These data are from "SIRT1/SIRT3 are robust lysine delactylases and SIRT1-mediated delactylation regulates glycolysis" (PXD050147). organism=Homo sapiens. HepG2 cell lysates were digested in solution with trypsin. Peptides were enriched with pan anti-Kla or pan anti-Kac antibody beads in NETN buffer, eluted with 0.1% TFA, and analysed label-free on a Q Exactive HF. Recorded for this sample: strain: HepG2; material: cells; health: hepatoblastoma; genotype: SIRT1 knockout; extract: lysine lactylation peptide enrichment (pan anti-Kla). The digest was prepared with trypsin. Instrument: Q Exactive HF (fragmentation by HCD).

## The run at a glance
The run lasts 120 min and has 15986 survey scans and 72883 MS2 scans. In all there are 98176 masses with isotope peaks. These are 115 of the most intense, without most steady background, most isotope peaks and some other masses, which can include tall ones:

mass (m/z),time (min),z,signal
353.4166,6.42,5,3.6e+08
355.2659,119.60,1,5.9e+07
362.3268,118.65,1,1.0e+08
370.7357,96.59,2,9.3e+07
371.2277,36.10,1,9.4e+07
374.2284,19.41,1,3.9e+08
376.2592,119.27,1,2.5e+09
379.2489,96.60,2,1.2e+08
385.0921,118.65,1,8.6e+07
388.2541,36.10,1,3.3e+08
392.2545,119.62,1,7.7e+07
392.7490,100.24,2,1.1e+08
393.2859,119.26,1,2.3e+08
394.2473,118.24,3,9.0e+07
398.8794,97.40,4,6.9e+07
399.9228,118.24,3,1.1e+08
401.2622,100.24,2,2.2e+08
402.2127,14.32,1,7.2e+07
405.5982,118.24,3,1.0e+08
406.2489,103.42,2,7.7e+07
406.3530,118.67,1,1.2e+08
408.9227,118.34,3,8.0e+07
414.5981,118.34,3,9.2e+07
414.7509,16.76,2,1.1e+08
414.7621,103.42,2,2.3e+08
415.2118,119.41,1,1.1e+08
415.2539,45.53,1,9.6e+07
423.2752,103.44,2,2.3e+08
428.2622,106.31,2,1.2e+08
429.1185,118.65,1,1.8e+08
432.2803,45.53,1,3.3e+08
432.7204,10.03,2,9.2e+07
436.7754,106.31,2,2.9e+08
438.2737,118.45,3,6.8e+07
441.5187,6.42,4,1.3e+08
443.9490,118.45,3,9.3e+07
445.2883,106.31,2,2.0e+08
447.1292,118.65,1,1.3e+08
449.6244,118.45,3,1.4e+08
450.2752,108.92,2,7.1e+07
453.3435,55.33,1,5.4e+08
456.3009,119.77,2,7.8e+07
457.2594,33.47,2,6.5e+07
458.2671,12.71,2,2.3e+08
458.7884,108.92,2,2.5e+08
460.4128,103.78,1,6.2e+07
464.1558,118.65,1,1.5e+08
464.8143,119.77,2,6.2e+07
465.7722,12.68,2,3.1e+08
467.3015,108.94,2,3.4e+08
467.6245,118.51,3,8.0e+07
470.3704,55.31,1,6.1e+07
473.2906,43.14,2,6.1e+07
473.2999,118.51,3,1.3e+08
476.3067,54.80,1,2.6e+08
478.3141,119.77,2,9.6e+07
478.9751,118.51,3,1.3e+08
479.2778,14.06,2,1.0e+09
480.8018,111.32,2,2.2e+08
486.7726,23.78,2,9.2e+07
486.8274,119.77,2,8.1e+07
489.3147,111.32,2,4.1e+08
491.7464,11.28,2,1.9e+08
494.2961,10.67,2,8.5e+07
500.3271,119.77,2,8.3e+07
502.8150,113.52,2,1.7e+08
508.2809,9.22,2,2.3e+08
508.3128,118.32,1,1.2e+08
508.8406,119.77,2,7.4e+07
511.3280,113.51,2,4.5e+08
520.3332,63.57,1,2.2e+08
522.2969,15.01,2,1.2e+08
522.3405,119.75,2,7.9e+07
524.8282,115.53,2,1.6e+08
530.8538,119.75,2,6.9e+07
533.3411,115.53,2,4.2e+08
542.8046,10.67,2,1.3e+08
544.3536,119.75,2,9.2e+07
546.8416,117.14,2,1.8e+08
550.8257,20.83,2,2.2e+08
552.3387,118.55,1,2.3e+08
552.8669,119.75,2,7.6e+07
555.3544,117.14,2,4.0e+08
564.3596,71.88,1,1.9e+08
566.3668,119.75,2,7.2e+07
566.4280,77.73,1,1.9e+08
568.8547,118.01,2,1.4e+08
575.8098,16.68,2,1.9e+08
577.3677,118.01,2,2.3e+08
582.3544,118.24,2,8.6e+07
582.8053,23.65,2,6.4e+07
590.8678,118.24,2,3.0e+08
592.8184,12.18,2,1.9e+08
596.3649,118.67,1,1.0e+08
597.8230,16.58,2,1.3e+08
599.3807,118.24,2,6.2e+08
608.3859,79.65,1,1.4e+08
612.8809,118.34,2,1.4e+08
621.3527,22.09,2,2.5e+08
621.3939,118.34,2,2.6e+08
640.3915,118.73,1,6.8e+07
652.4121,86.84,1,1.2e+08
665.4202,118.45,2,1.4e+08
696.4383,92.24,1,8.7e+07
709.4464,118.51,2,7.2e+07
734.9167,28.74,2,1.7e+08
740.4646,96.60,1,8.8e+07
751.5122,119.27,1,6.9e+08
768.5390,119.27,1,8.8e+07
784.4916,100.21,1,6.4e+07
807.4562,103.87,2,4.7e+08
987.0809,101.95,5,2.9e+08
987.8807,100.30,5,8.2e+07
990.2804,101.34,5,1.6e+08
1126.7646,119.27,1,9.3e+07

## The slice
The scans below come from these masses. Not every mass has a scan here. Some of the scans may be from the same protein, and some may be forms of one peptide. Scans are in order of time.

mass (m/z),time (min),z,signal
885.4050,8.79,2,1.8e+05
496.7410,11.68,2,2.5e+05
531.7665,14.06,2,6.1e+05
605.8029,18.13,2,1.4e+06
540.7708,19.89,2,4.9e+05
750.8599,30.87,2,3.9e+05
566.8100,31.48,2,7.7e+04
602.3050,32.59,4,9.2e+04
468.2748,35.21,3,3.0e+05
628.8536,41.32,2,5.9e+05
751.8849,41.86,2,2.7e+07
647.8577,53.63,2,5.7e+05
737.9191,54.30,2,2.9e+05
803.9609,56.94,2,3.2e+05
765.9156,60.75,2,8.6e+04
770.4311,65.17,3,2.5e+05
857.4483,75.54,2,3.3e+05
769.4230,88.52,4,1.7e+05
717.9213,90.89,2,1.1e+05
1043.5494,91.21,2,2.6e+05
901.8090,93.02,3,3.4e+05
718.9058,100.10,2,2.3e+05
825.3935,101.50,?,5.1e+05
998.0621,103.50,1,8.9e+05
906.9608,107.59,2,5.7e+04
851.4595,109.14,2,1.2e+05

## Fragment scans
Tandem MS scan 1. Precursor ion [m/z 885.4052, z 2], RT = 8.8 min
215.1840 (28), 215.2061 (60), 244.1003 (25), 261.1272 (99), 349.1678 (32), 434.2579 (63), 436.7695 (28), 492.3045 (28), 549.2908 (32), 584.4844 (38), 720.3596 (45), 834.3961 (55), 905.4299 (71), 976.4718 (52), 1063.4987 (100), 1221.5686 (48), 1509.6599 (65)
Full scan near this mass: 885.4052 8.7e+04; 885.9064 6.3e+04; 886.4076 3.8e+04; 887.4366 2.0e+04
Matched peaks:
* 434.2579 = y3 +SK(lac)K
* 549.2908 = y4 +D
* 720.3596 = y6 +GN
* 834.3961 = y7 +N
* 905.4299 = y8 +A
* 976.4718 = y9 +A
* 1063.4987 = y10 +S
* 1221.5686 = y12 +SA
* 1509.6599 = y15 +SSN
* 261.1272 = b2 +IM(ox)
Possible sequences:
1. IM(ox)SSNSASAANGNDSK(lac)K (85%)
Protein: Polypyrimidine tract-binding protein 1 (PTBP1, P26599)

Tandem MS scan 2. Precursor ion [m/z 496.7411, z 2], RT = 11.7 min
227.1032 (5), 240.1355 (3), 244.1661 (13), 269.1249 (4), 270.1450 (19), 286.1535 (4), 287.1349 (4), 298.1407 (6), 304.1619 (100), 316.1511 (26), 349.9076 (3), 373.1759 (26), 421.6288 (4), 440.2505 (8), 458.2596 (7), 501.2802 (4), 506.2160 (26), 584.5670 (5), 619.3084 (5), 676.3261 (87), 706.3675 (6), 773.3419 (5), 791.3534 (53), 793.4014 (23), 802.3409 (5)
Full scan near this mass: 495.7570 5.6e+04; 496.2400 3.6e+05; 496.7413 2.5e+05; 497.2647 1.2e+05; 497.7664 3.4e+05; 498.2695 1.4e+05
Matched peaks:
* 304.1619 = y2 +ER
* 506.2160 = y4 +SD
* 619.3084 = y5 +L
* 676.3261 = y6 +G
* 791.3534 = y7 +D
* 316.1511 = b2 +K(lac)D
* 373.1759 = b3 +G
* 286.1535 = y2-H2O
* 287.1349 = y2-NH3
* 773.3419 = y7-H2O
* 298.1407 = b2-H2O
Possible sequences:
1. K(lac)DGLSDER as its M+1 isotope (90%)
Protein: Ribosomal RNA processing protein 1 homolog B (RRP1B, Q14684)

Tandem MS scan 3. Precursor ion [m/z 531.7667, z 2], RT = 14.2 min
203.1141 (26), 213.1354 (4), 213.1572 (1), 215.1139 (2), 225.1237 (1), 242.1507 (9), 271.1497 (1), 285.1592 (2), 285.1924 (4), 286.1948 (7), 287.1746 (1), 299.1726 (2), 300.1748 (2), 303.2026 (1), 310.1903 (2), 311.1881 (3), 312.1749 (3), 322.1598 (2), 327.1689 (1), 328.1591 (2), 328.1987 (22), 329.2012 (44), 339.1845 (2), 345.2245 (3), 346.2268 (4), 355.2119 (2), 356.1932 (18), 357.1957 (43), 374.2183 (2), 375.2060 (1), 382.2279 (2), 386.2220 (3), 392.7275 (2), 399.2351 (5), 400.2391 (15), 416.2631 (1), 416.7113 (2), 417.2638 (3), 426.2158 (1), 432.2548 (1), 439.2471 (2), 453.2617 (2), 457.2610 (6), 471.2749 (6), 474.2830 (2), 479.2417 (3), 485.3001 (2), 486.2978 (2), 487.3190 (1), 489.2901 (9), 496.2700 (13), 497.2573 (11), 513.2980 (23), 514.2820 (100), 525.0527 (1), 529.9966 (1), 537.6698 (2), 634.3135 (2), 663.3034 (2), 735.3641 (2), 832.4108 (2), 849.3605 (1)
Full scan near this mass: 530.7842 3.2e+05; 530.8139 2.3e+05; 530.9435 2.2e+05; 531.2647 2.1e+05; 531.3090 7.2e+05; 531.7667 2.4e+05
Matched peaks:
* 432.2548 = y3 +K(lac)GR
* 634.3135 = y5 +SD
* 735.3641 = y6 +T
* 832.4108 = y7 +P
* 416.7113 = y7 2+
* 215.1139 = y2-NH3
* 300.1748 = a3
Possible sequences:
1. MVPTSDK(lac)GR (40%)
Protein: Elongation factor 2 (EEF2, P13639), if the peptide is right

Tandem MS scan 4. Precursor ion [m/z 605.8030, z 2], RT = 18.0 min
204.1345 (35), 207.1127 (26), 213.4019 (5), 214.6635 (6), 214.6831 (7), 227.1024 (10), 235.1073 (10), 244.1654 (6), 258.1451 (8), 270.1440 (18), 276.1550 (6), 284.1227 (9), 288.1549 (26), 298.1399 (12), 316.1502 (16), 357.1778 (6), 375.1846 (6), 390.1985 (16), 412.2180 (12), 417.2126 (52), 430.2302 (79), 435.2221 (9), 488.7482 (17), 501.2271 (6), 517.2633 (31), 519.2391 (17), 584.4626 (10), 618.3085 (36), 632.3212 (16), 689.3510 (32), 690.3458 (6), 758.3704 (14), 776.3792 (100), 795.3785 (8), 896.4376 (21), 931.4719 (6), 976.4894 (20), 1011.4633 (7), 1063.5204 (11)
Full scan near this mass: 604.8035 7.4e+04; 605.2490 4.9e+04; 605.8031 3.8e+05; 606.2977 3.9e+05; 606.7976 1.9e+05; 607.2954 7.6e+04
Matched peaks:
* 204.1345 = y2 +GK
* 430.2302 = y4 +PE
* 517.2633 = y5 +S
* 618.3085 = y6 +T
* 689.3510 = y7 +A
* 776.3792 = y8 +S
* 976.4894 = y9 +K(lac)
* 488.7482 = y9 2+
* 1063.5204 = y10 +S
* 235.1073 = b2 +FS
* 435.2221 = b3 +K(lac)
* 316.1502 = y3-NH3
* 412.2180 = y4-H2O
* 758.3704 = y8-H2O
* 417.2126 = b3-H2O
* 207.1127 = a2
* 227.1024 = int(PE)
* 270.1440 = int(SK(lac)-H2O)
* 284.1227 = int(PEG)
* 288.1549 = int(SK(lac))
* 357.1778 = int(ATSP)
* 375.1846 = int(SK(lac)S)
Possible sequences:
1. FSK(lac)SATSPEGK (75%)
Protein: Elongation factor 2 (EEF2, P13639), if the peptide is right

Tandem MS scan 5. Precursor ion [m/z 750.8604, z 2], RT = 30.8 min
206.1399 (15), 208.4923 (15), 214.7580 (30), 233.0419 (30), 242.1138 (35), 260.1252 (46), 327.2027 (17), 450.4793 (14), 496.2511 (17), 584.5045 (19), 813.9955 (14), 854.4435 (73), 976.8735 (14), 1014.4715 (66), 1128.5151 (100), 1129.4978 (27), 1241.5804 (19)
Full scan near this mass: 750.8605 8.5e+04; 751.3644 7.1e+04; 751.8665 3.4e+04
Matched peaks:
* 496.2511 = y4
* 854.4435 = y7 +GTK(lac)
* 1014.4715 = y8 +C(cam)
* 1128.5151 = y9 +N
* 260.1252 = b3 +TGT
* 242.1138 = b3-H2O
Possible sequences:
1. TGTINC(cam)GTK(lac)SSFR (40%)
Protein: E3 SUMO-protein ligase ZNF451 (ZNF451, Q9Y4E5), if the peptide is right

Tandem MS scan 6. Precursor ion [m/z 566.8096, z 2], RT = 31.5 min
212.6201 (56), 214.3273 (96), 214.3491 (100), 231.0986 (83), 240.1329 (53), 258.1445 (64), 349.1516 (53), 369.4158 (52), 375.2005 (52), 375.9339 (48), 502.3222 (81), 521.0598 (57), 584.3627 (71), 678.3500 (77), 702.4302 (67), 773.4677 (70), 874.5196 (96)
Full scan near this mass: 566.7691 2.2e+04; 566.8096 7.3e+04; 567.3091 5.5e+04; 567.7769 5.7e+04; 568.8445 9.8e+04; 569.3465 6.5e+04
Matched peaks:
* 502.3222 = y4
* 702.4302 = y5 +K(lac)
* 773.4677 = y6 +A
* 874.5196 = y7 +T
* 258.1445 = y2-H2O
* 231.0986 = a2
Possible sequences:
1. EETAK(lac)LIEK (75%)
Protein: Elongation factor 2 (EEF2, P13639), if the peptide is right

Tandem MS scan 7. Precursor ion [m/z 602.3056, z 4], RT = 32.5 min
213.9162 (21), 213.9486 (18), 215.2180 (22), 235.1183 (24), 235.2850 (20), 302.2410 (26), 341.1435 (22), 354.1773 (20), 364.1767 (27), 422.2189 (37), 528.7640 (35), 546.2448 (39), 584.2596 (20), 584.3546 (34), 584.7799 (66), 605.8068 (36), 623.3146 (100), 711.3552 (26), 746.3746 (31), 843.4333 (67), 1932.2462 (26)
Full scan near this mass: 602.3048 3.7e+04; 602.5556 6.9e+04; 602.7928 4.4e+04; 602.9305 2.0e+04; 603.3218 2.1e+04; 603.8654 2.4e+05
Matched peaks:
* 746.3746 = y6
* 843.4333 = y7 +P
* 422.2189 = y7 2+
* 528.7640 = b8 2+
* 605.8068 = b10 2+ +PG
* 711.3552 = b13 2+ +PGG
* 341.1435 = int(PEN)
* 354.1773 = int(PGGAA)
Possible sequences:
1. K(lac)HHLQPENPGPGGAAPSLEQNR (35%)
Protein: Ribosomal RNA processing protein 1 homolog B (RRP1B, Q14684), if the peptide is right

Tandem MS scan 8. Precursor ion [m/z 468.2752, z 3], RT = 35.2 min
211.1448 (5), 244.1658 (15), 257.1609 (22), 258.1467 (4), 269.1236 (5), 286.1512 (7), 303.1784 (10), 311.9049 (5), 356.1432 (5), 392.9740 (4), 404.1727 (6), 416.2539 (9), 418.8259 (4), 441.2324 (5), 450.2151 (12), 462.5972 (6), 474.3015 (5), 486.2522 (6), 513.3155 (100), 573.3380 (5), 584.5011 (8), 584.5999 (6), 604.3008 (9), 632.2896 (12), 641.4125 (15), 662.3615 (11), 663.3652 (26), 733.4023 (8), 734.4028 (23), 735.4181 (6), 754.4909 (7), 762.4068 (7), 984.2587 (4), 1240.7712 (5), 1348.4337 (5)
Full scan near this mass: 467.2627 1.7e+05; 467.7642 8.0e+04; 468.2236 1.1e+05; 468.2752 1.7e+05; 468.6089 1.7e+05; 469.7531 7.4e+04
Matched peaks:
* 303.1784 = y2 +QR
* 416.2539 = y3 +I
* 513.3155 = y4 +P
* 257.1609 = y4 2+
* 641.4125 = y5 +K
* 754.4909 = y6 +L
* 573.3380 = y9 2+ +DLY
* 258.1467 = b2 +KE
* 486.2522 = b4 +DL
* 762.4068 = b6 +YL
* 286.1512 = y2-NH3
* 356.1432 = b3-NH3
* 632.2896 = b5-NH3
* 462.5972 = precursor-NH3 3+
* 211.1448 = int(PI)
Possible sequences:
1. KEDLYLKPIQR (99%)
Protein: Elongation factor 2 (EEF2, P13639)

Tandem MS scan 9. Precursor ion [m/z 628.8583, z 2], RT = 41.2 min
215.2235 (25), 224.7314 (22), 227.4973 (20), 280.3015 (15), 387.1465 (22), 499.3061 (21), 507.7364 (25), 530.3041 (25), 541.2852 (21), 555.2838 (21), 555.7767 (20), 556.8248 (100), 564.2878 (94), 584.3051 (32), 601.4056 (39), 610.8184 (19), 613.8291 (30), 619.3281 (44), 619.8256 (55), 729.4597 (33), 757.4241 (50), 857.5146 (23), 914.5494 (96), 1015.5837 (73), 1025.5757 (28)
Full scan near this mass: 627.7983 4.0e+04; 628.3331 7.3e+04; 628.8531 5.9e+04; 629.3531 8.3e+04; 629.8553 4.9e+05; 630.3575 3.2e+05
Matched peaks:
* 601.4056 = y4
* 729.4597 = y5 +Q
* 857.5146 = y7 +GA
* 914.5494 = y8 +G
* 1015.5837 = y9 +T
* 556.8248 = y10 2+ +P
Possible sequences:
1. GSPTGGAQLLK(lac)R (85%)
Protein: Ribosomal RNA processing protein 1 homolog B (RRP1B, Q14684)

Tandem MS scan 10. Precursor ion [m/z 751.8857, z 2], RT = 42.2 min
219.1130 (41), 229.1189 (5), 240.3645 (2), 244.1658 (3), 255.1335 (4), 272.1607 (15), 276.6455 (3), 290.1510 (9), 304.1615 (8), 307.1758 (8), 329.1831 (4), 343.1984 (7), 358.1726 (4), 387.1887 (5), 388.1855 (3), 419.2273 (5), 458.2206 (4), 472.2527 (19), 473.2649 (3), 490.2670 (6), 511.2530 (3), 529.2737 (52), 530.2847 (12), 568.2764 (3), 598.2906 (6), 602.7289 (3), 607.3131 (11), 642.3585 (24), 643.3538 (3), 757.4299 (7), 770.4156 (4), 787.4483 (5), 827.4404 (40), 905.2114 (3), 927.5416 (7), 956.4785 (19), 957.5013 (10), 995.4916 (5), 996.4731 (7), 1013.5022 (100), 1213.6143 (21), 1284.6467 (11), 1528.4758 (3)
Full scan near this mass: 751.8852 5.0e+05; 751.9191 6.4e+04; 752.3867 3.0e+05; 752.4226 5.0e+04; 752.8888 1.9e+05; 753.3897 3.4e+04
Matched peaks:
* 304.1615 = y2 +ER
* 472.2527 = y4 +PA
* 529.2737 = y5 +G
* 642.3585 = y6 +L
* 770.4156 = y7 +Q
* 827.4404 = y8 +G
* 956.4785 = y9 +E
* 1013.5022 = y10 +G
* 1213.6143 = y11 +K(lac)
* 607.3131 = y11 2+
* 1284.6467 = y12 +A
* 219.1130 = b2 +FA
* 290.1510 = b3 +A
* 490.2670 = b4 +K(lac)
* 358.1726 = y3-NH3
* 995.4916 = y10-H2O
* 996.4731 = y10-NH3
* 244.1658 = int(AK(lac)-CO)
* 272.1607 = int(AK(lac))
* 329.1831 = int(AK(lac)G)
* 343.1984 = int(AAK(lac))
* 387.1887 = int(K(lac)GE)
Possible sequences:
1. FAAK(lac)GEGQLGPAER (75%)
Protein: Elongation factor 2 (EEF2, P13639), if the peptide is right

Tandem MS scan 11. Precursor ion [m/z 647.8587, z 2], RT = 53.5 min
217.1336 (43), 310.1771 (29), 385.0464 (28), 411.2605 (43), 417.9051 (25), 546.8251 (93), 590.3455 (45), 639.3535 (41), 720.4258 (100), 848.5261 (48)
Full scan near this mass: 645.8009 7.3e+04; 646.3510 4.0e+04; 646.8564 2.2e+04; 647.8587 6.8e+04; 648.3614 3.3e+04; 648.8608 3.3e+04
Matched peaks:
* 310.1771 = y2 +YK
* 720.4258 = y5 +PK(lac)L
* 848.5261 = y6 +K
* 546.8251 = y8 2+ +PF
* 590.3455 = y9 2+ +S
* 639.3535 = precursor-NH3 2+
* 411.2605 = int(PK(lac)L)
Possible sequences:
1. DSPFKPK(lac)LYK (80%)
Protein: Retinoblastoma-binding protein 5 (RBBP5, Q15291), if the peptide is right

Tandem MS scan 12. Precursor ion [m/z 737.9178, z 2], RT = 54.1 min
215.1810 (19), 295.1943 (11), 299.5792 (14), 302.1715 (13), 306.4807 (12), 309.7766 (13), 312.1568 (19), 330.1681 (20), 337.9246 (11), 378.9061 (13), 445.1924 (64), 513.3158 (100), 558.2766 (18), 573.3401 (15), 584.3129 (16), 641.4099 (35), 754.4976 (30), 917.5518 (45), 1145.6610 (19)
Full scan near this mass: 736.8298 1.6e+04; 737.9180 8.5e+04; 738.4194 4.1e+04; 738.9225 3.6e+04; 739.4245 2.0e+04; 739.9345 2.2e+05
Relative to scan 8, this peptide measures about 72.02 Da heavier. Shared peaks include scan 8's y4, y5, y6 and y9 2+. Shifted by that mass: scan 8's b2 to 330.1681, b4 to 558.2766.
Matched peaks:
* 513.3158 = y4
* 641.4099 = y5 +K
* 754.4976 = y6 +L
* 917.5518 = y7 +Y
* 1145.6610 = y9 +DL
* 573.3401 = y9 2+
* 330.1681 = b2 +K(lac)E
* 445.1924 = b3 +D
* 558.2766 = b4 +L
* 312.1568 = b2-H2O
* 302.1715 = a2
Possible sequences:
1. K(lac)EDLYLKPIQR (75%)
Protein: Elongation factor 2 (EEF2, P13639), if the peptide is right

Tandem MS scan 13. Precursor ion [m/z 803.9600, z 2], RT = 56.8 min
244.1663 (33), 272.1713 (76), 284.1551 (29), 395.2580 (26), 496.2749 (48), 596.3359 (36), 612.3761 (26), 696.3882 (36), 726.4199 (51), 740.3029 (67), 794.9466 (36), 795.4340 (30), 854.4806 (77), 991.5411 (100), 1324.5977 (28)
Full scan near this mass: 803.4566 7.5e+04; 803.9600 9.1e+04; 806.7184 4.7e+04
Matched peaks:
* 272.1713 = y2 +PR
* 612.3761 = y5 +VQL
* 726.4199 = y6 +N
* 854.4806 = y7 +Q
* 991.5411 = y8 +H
* 496.2749 = y8 2+
* 596.3359 = y9 2+ +K(lac)
* 696.3882 = y11 2+ +LS
* 794.9466 = precursor-NH3 2+
Possible sequences:
1. ITLSK(lac)HQNVQLPR as its M+1 isotope (90%)
Protein: Polypyrimidine tract-binding protein 1 (PTBP1, P26599)

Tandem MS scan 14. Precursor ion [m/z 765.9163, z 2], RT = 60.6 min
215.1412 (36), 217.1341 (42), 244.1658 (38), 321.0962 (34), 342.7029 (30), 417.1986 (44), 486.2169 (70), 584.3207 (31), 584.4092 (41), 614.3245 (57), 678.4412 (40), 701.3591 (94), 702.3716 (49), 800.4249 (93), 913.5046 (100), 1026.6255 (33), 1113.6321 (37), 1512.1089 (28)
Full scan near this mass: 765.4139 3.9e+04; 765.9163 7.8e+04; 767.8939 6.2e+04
Matched peaks:
* 614.3245 = y6
* 701.3591 = y7 +S
* 800.4249 = y8 +V
* 913.5046 = y9 +L
* 1113.6321 = y11 +SI
* 417.1986 = b3 +TDK(lac)
* 486.2169 = b4-H2O
Possible sequences:
1. TDK(lac)SILVSPTGPSR as its M+1 isotope (40%)
Protein: Ribosomal RNA processing protein 1 homolog B (RRP1B, Q14684), if the peptide is right

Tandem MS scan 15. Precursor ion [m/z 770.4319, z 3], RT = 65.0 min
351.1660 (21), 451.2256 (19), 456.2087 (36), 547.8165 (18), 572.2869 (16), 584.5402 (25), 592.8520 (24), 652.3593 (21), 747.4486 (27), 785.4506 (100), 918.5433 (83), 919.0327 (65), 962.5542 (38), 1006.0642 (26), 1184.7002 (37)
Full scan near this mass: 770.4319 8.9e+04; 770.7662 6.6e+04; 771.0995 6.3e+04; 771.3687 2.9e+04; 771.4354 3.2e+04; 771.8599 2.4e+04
Matched peaks:
* 785.4506 = y7
* 1184.7002 = y10 +AK(lac)K
* 592.8520 = y10 2+
* 747.4486 = y13 2+ +PLV
* 456.2087 = b5-H2O
Possible sequences:
1. TPTSSPASSPLVAK(lac)KPLTTTPR (25%)
2. TPTSSPASSPLVAKK(lac)PLTTTPR (10%)
Protein: Ribosomal RNA processing protein 1 homolog B (RRP1B, Q14684), if the peptide is right

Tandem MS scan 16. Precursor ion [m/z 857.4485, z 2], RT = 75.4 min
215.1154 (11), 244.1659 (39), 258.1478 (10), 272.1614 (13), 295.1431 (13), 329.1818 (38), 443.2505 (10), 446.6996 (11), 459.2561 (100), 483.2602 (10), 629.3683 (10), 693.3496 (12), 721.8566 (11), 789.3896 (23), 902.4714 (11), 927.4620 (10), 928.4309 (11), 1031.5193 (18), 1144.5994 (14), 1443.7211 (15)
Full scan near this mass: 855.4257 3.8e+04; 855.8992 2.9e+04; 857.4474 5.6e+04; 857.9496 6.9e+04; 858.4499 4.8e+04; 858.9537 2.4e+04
Matched peaks:
* 459.2561 = y4
* 629.3683 = y6 +GL
* 789.3896 = y7 +C(cam)
* 902.4714 = y8 +L
* 1031.5193 = y9 +E
* 1144.5994 = y10 +L
* 693.3496 = y13 2+ +PGS
* 721.8566 = y14 2+ +G
* 272.1614 = b2 +K(lac)A
* 329.1818 = b3 +G
* 483.2602 = b5 +PG
* 258.1478 = y2-NH3
* 244.1659 = a2
* 443.2505 = int(SLEL)
Possible sequences:
1. K(lac)AGPGSLELC(cam)GLPSQK (75%)
Protein: Ribosomal RNA processing protein 1 homolog B (RRP1B, Q14684), if the peptide is right

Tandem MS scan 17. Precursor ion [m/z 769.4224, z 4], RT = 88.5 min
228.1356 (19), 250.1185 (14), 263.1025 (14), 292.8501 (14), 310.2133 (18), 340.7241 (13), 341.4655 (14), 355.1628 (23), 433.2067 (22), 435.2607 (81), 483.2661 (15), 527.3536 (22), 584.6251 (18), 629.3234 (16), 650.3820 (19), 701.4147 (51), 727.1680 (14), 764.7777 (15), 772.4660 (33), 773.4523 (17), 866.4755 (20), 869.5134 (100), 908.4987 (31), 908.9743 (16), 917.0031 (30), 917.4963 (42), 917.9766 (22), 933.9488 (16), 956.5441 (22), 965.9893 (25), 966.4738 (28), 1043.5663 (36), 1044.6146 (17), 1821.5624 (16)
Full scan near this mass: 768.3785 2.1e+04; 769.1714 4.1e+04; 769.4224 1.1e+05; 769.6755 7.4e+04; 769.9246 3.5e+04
Matched peaks:
* 527.3536 = y5
* 701.4147 = y7 +SS
* 772.4660 = y8 +A
* 869.5134 = y9 +P
* 435.2607 = y9 2+
* 956.5441 = y10 +S
* 1043.5663 = y11 +S
* 433.2067 = b4
* 866.4755 = b15 2+
* 917.0031 = b16 2+ +T
* 908.4987 = b16-NH3 2+
* 263.1025 = int(FD)
* 310.2133 = int(PLV)
* 355.1628 = int(PEQ)
Possible sequences:
1. VAFDPEQKPLHGVLK(lac)TPTSSPASSPLVAK as its M+1 isotope (30%)
2. VAFDPEQK(lac)PLHGVLKTPTSSPASSPLVAK as its M+1 isotope (10%)
Protein: Ribosomal RNA processing protein 1 homolog B (RRP1B, Q14684), if the peptide is right

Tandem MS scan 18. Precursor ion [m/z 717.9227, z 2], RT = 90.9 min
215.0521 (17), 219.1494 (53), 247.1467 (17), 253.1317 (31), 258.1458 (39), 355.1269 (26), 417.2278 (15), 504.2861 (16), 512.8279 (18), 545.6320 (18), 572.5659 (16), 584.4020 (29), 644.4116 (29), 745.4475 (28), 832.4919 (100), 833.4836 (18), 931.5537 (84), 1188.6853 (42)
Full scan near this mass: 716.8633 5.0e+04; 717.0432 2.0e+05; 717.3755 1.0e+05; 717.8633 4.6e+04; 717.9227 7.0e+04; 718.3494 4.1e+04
Matched peaks:
* 644.4116 = y5
* 745.4475 = y6 +T
* 832.4919 = y7 +S
* 931.5537 = y8 +V
* 1188.6853 = y11 +SGL
* 247.1467 = b2 +VF
* 504.2861 = b5 +SGL
* 219.1494 = a2
* 258.1458 = int(SGL)
Possible sequences:
1. VFSGLVSTGLK(lac)VR (40%)
Protein: Elongation factor 2 (EEF2, P13639), if the peptide is right

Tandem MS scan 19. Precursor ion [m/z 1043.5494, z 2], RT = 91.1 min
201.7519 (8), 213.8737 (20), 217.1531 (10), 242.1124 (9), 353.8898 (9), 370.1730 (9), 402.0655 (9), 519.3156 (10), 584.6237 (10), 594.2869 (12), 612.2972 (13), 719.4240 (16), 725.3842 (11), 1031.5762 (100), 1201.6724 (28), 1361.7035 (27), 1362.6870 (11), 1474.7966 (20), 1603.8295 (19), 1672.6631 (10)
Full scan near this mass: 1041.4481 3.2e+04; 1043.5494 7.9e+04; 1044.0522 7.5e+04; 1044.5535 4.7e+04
Matched peaks:
* 519.3156 = y5
* 719.4240 = y6 +K(lac)
* 1031.5762 = y9 +PSQ
* 1201.6724 = y11 +GL
* 1361.7035 = y12 +C(cam)
* 1474.7966 = y13 +L
* 1603.8295 = y14 +E
* 370.1730 = b5
* 612.2972 = b7 +LE
* 725.3842 = b8 +L
* 594.2869 = b7-H2O
* 242.1124 = int(PGS)
Possible sequences:
1. AGPGSLELC(cam)GLPSQK(lac)TASLK (40%)
Protein: Ribosomal RNA processing protein 1 homolog B (RRP1B, Q14684), if the peptide is right

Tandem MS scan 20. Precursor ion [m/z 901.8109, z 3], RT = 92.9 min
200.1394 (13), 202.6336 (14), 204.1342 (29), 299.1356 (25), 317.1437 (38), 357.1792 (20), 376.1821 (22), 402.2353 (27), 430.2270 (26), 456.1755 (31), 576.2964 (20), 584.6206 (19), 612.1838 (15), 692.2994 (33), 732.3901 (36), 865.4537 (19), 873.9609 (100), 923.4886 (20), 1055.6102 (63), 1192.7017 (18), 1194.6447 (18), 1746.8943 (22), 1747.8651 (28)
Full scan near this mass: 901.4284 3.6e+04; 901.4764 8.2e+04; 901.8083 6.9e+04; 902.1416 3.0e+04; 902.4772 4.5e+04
Matched peaks:
* 204.1342 = y2 +GK
* 376.1821 = y4 +GD
* 576.2964 = y5 +K(lac)
* 732.3901 = y7 +GV
* 1055.6102 = y10 +PLL
* 1746.8943 = y16
* 873.9609 = y16 2+
* 923.4886 = y17 2+ +V
* 317.1437 = b3 +TTN
* 430.2270 = b4 +I
* 865.4537 = y16-NH3 2+
* 299.1356 = b3-H2O
* 402.2353 = a4
* 357.1792 = int(NIE)
* 456.1755 = int(PNDE)
* 692.2994 = int(PNDEVH)
Possible sequences:
1. TTNIELQGVPNDEVHPLLGVK(lac)GDGK as its M+1 isotope (40%)
Protein: Retinoblastoma-binding protein 5 (RBBP5, Q15291), if the peptide is right

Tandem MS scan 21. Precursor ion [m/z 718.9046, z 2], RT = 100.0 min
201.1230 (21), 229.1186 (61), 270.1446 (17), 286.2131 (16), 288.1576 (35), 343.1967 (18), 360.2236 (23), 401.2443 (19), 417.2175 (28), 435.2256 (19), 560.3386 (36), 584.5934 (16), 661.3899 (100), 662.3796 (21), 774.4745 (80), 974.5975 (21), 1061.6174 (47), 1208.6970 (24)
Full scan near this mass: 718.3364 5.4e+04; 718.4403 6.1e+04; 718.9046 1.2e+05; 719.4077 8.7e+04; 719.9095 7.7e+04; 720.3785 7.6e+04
Matched peaks:
* 360.2236 = y3 +NVK
* 560.3386 = y5 +SL
* 661.3899 = y6 +T
* 774.4745 = y7 +L
* 974.5975 = y8 +K(lac)
* 1061.6174 = y9 +S
* 1208.6970 = y10 +F
* 229.1186 = b2 +ID
* 343.1967 = y3-NH3
* 201.1230 = a2
* 270.1446 = int(SK(lac)-H2O)
* 288.1576 = int(SK(lac))
* 417.2175 = int(FSK(lac)-H2O)
* 435.2256 = int(FSK(lac))
Possible sequences:
1. IDFSK(lac)LTSLNVK (75%)
Protein: Polypyrimidine tract-binding protein 1 (PTBP1, P26599) (or a close relative), if the peptide is right

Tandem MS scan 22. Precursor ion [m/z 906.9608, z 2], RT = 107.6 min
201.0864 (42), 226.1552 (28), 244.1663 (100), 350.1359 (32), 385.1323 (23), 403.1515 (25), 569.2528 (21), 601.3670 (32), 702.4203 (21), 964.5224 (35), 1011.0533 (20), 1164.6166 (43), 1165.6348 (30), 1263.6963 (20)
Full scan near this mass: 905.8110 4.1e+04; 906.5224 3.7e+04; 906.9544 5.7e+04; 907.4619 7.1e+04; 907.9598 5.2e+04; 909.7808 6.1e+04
Matched peaks:
* 244.1663 = y2 +PK
* 601.3670 = y5 +PFL
* 702.4203 = y6 +T
* 964.5224 = y8 +FD
* 1164.6166 = y9 +K(lac)
* 1263.6963 = y10 +V
* 201.0864 = b2 +AE
* 403.1515 = b4 +SD
* 226.1552 = y2-H2O
* 385.1323 = b4-H2O
* 350.1359 = int(SDF)
Possible sequences:
1. AESDFVK(lac)FDTPFLPK (90%)
Protein: Ribosomal RNA processing protein 1 homolog B (RRP1B, Q14684)

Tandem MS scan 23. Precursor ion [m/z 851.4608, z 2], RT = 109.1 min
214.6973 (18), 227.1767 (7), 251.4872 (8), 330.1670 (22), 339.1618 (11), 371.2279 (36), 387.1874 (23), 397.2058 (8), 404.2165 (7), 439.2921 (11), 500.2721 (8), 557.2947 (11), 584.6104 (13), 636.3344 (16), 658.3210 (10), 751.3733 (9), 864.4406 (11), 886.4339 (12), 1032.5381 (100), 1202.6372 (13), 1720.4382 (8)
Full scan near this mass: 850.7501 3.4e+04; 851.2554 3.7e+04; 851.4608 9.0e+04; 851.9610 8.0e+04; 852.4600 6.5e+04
Matched peaks:
* 636.3344 = y5
* 751.3733 = y6 +D
* 864.4406 = y7 +L
* 1032.5381 = y9 +PA
* 1202.6372 = y11 +GI
* 371.2279 = b3 +GLK(lac)
* 500.2721 = b4 +E
* 557.2947 = b5 +G
* 330.1670 = int(K(lac)E)
* 387.1874 = int(K(lac)EG)
* 397.2058 = int(EGIP)
* 658.3210 = int(PALDNF)
Possible sequences:
1. GLK(lac)EGIPALDNFLDK (75%)
Protein: Elongation factor 2 (EEF2, P13639), if the peptide is right

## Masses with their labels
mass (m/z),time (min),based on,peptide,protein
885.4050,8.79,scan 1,IM(ox)SSNSASAANGNDSK(lac)K,PTBP1
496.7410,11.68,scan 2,K(lac)DGLSDER as its M+1 isotope,RRP1B
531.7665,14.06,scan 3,MVPTSDK(lac)GR (only a guess),"EEF2, if the peptide is right"
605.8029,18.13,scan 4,FSK(lac)SATSPEGK (uncertain),"EEF2, if the peptide is right"
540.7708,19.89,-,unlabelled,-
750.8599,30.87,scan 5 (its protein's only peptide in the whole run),TGTINC(cam)GTK(lac)SSFR (only a guess),"ZNF451, if the peptide is right (rests on one peptide)"
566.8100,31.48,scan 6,EETAK(lac)LIEK (uncertain),"EEF2, if the peptide is right"
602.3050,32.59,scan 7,K(lac)HHLQPENPGPGGAAPSLEQNR (only a guess),"RRP1B, if the peptide is right"
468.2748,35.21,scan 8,KEDLYLKPIQR,EEF2
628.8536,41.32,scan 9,GSPTGGAQLLK(lac)R,RRP1B
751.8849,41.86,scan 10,FAAK(lac)GEGQLGPAER (uncertain),"EEF2, if the peptide is right"
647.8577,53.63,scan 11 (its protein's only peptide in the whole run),DSPFKPK(lac)LYK (uncertain),"RBBP5, if the peptide is right (rests on one peptide)"
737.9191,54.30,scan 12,K(lac)EDLYLKPIQR (uncertain),"EEF2, if the peptide is right"
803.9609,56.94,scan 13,ITLSK(lac)HQNVQLPR as its M+1 isotope,PTBP1
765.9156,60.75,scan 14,TDK(lac)SILVSPTGPSR as its M+1 isotope (only a guess),"RRP1B, if the peptide is right"
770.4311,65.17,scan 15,TPTSSPASSPLVAK(lac)KPLTTTPR (only a guess),"RRP1B, if the peptide is right"
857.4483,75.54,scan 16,K(lac)AGPGSLELC(cam)GLPSQK (uncertain),"RRP1B, if the peptide is right"
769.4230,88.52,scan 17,VAFDPEQKPLHGVLK(lac)TPTSSPASSPLVAK as its M+1 isotope (only a guess),"RRP1B, if the peptide is right"
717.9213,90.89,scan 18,VFSGLVSTGLK(lac)VR (only a guess),"EEF2, if the peptide is right"
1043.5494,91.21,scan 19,AGPGSLELC(cam)GLPSQK(lac)TASLK (only a guess),"RRP1B, if the peptide is right"
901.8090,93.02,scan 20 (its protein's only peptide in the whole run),TTNIELQGVPNDEVHPLLGVK(lac)GDGK as its M+1 isotope (only a guess),"RBBP5, if the peptide is right (rests on one peptide)"
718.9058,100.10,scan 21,IDFSK(lac)LTSLNVK (uncertain),"PTBP1 (or a close relative), if the peptide is right"
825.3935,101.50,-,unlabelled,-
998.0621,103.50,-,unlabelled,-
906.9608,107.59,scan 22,AESDFVK(lac)FDTPFLPK,RRP1B
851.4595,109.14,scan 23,GLK(lac)EGIPALDNFLDK (uncertain),"EEF2, if the peptide is right"

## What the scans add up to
- Scans 1 and 13: 2 peptides of Polypyrimidine tract-binding protein 1 (PTBP1, P26599). These scans cover residues 30-46 and 432-444 of its 557 residues. Scan 21 may belong here too.
- Scans 2, 9 and 22: 3 peptides of Ribosomal RNA processing protein 1 homolog B (RRP1B, Q14684). These scans cover residues 274-281, 512-523 and 638-652 of its 758 residues. Scans 7, 14, 15, 16, 17 and 19 may belong here too.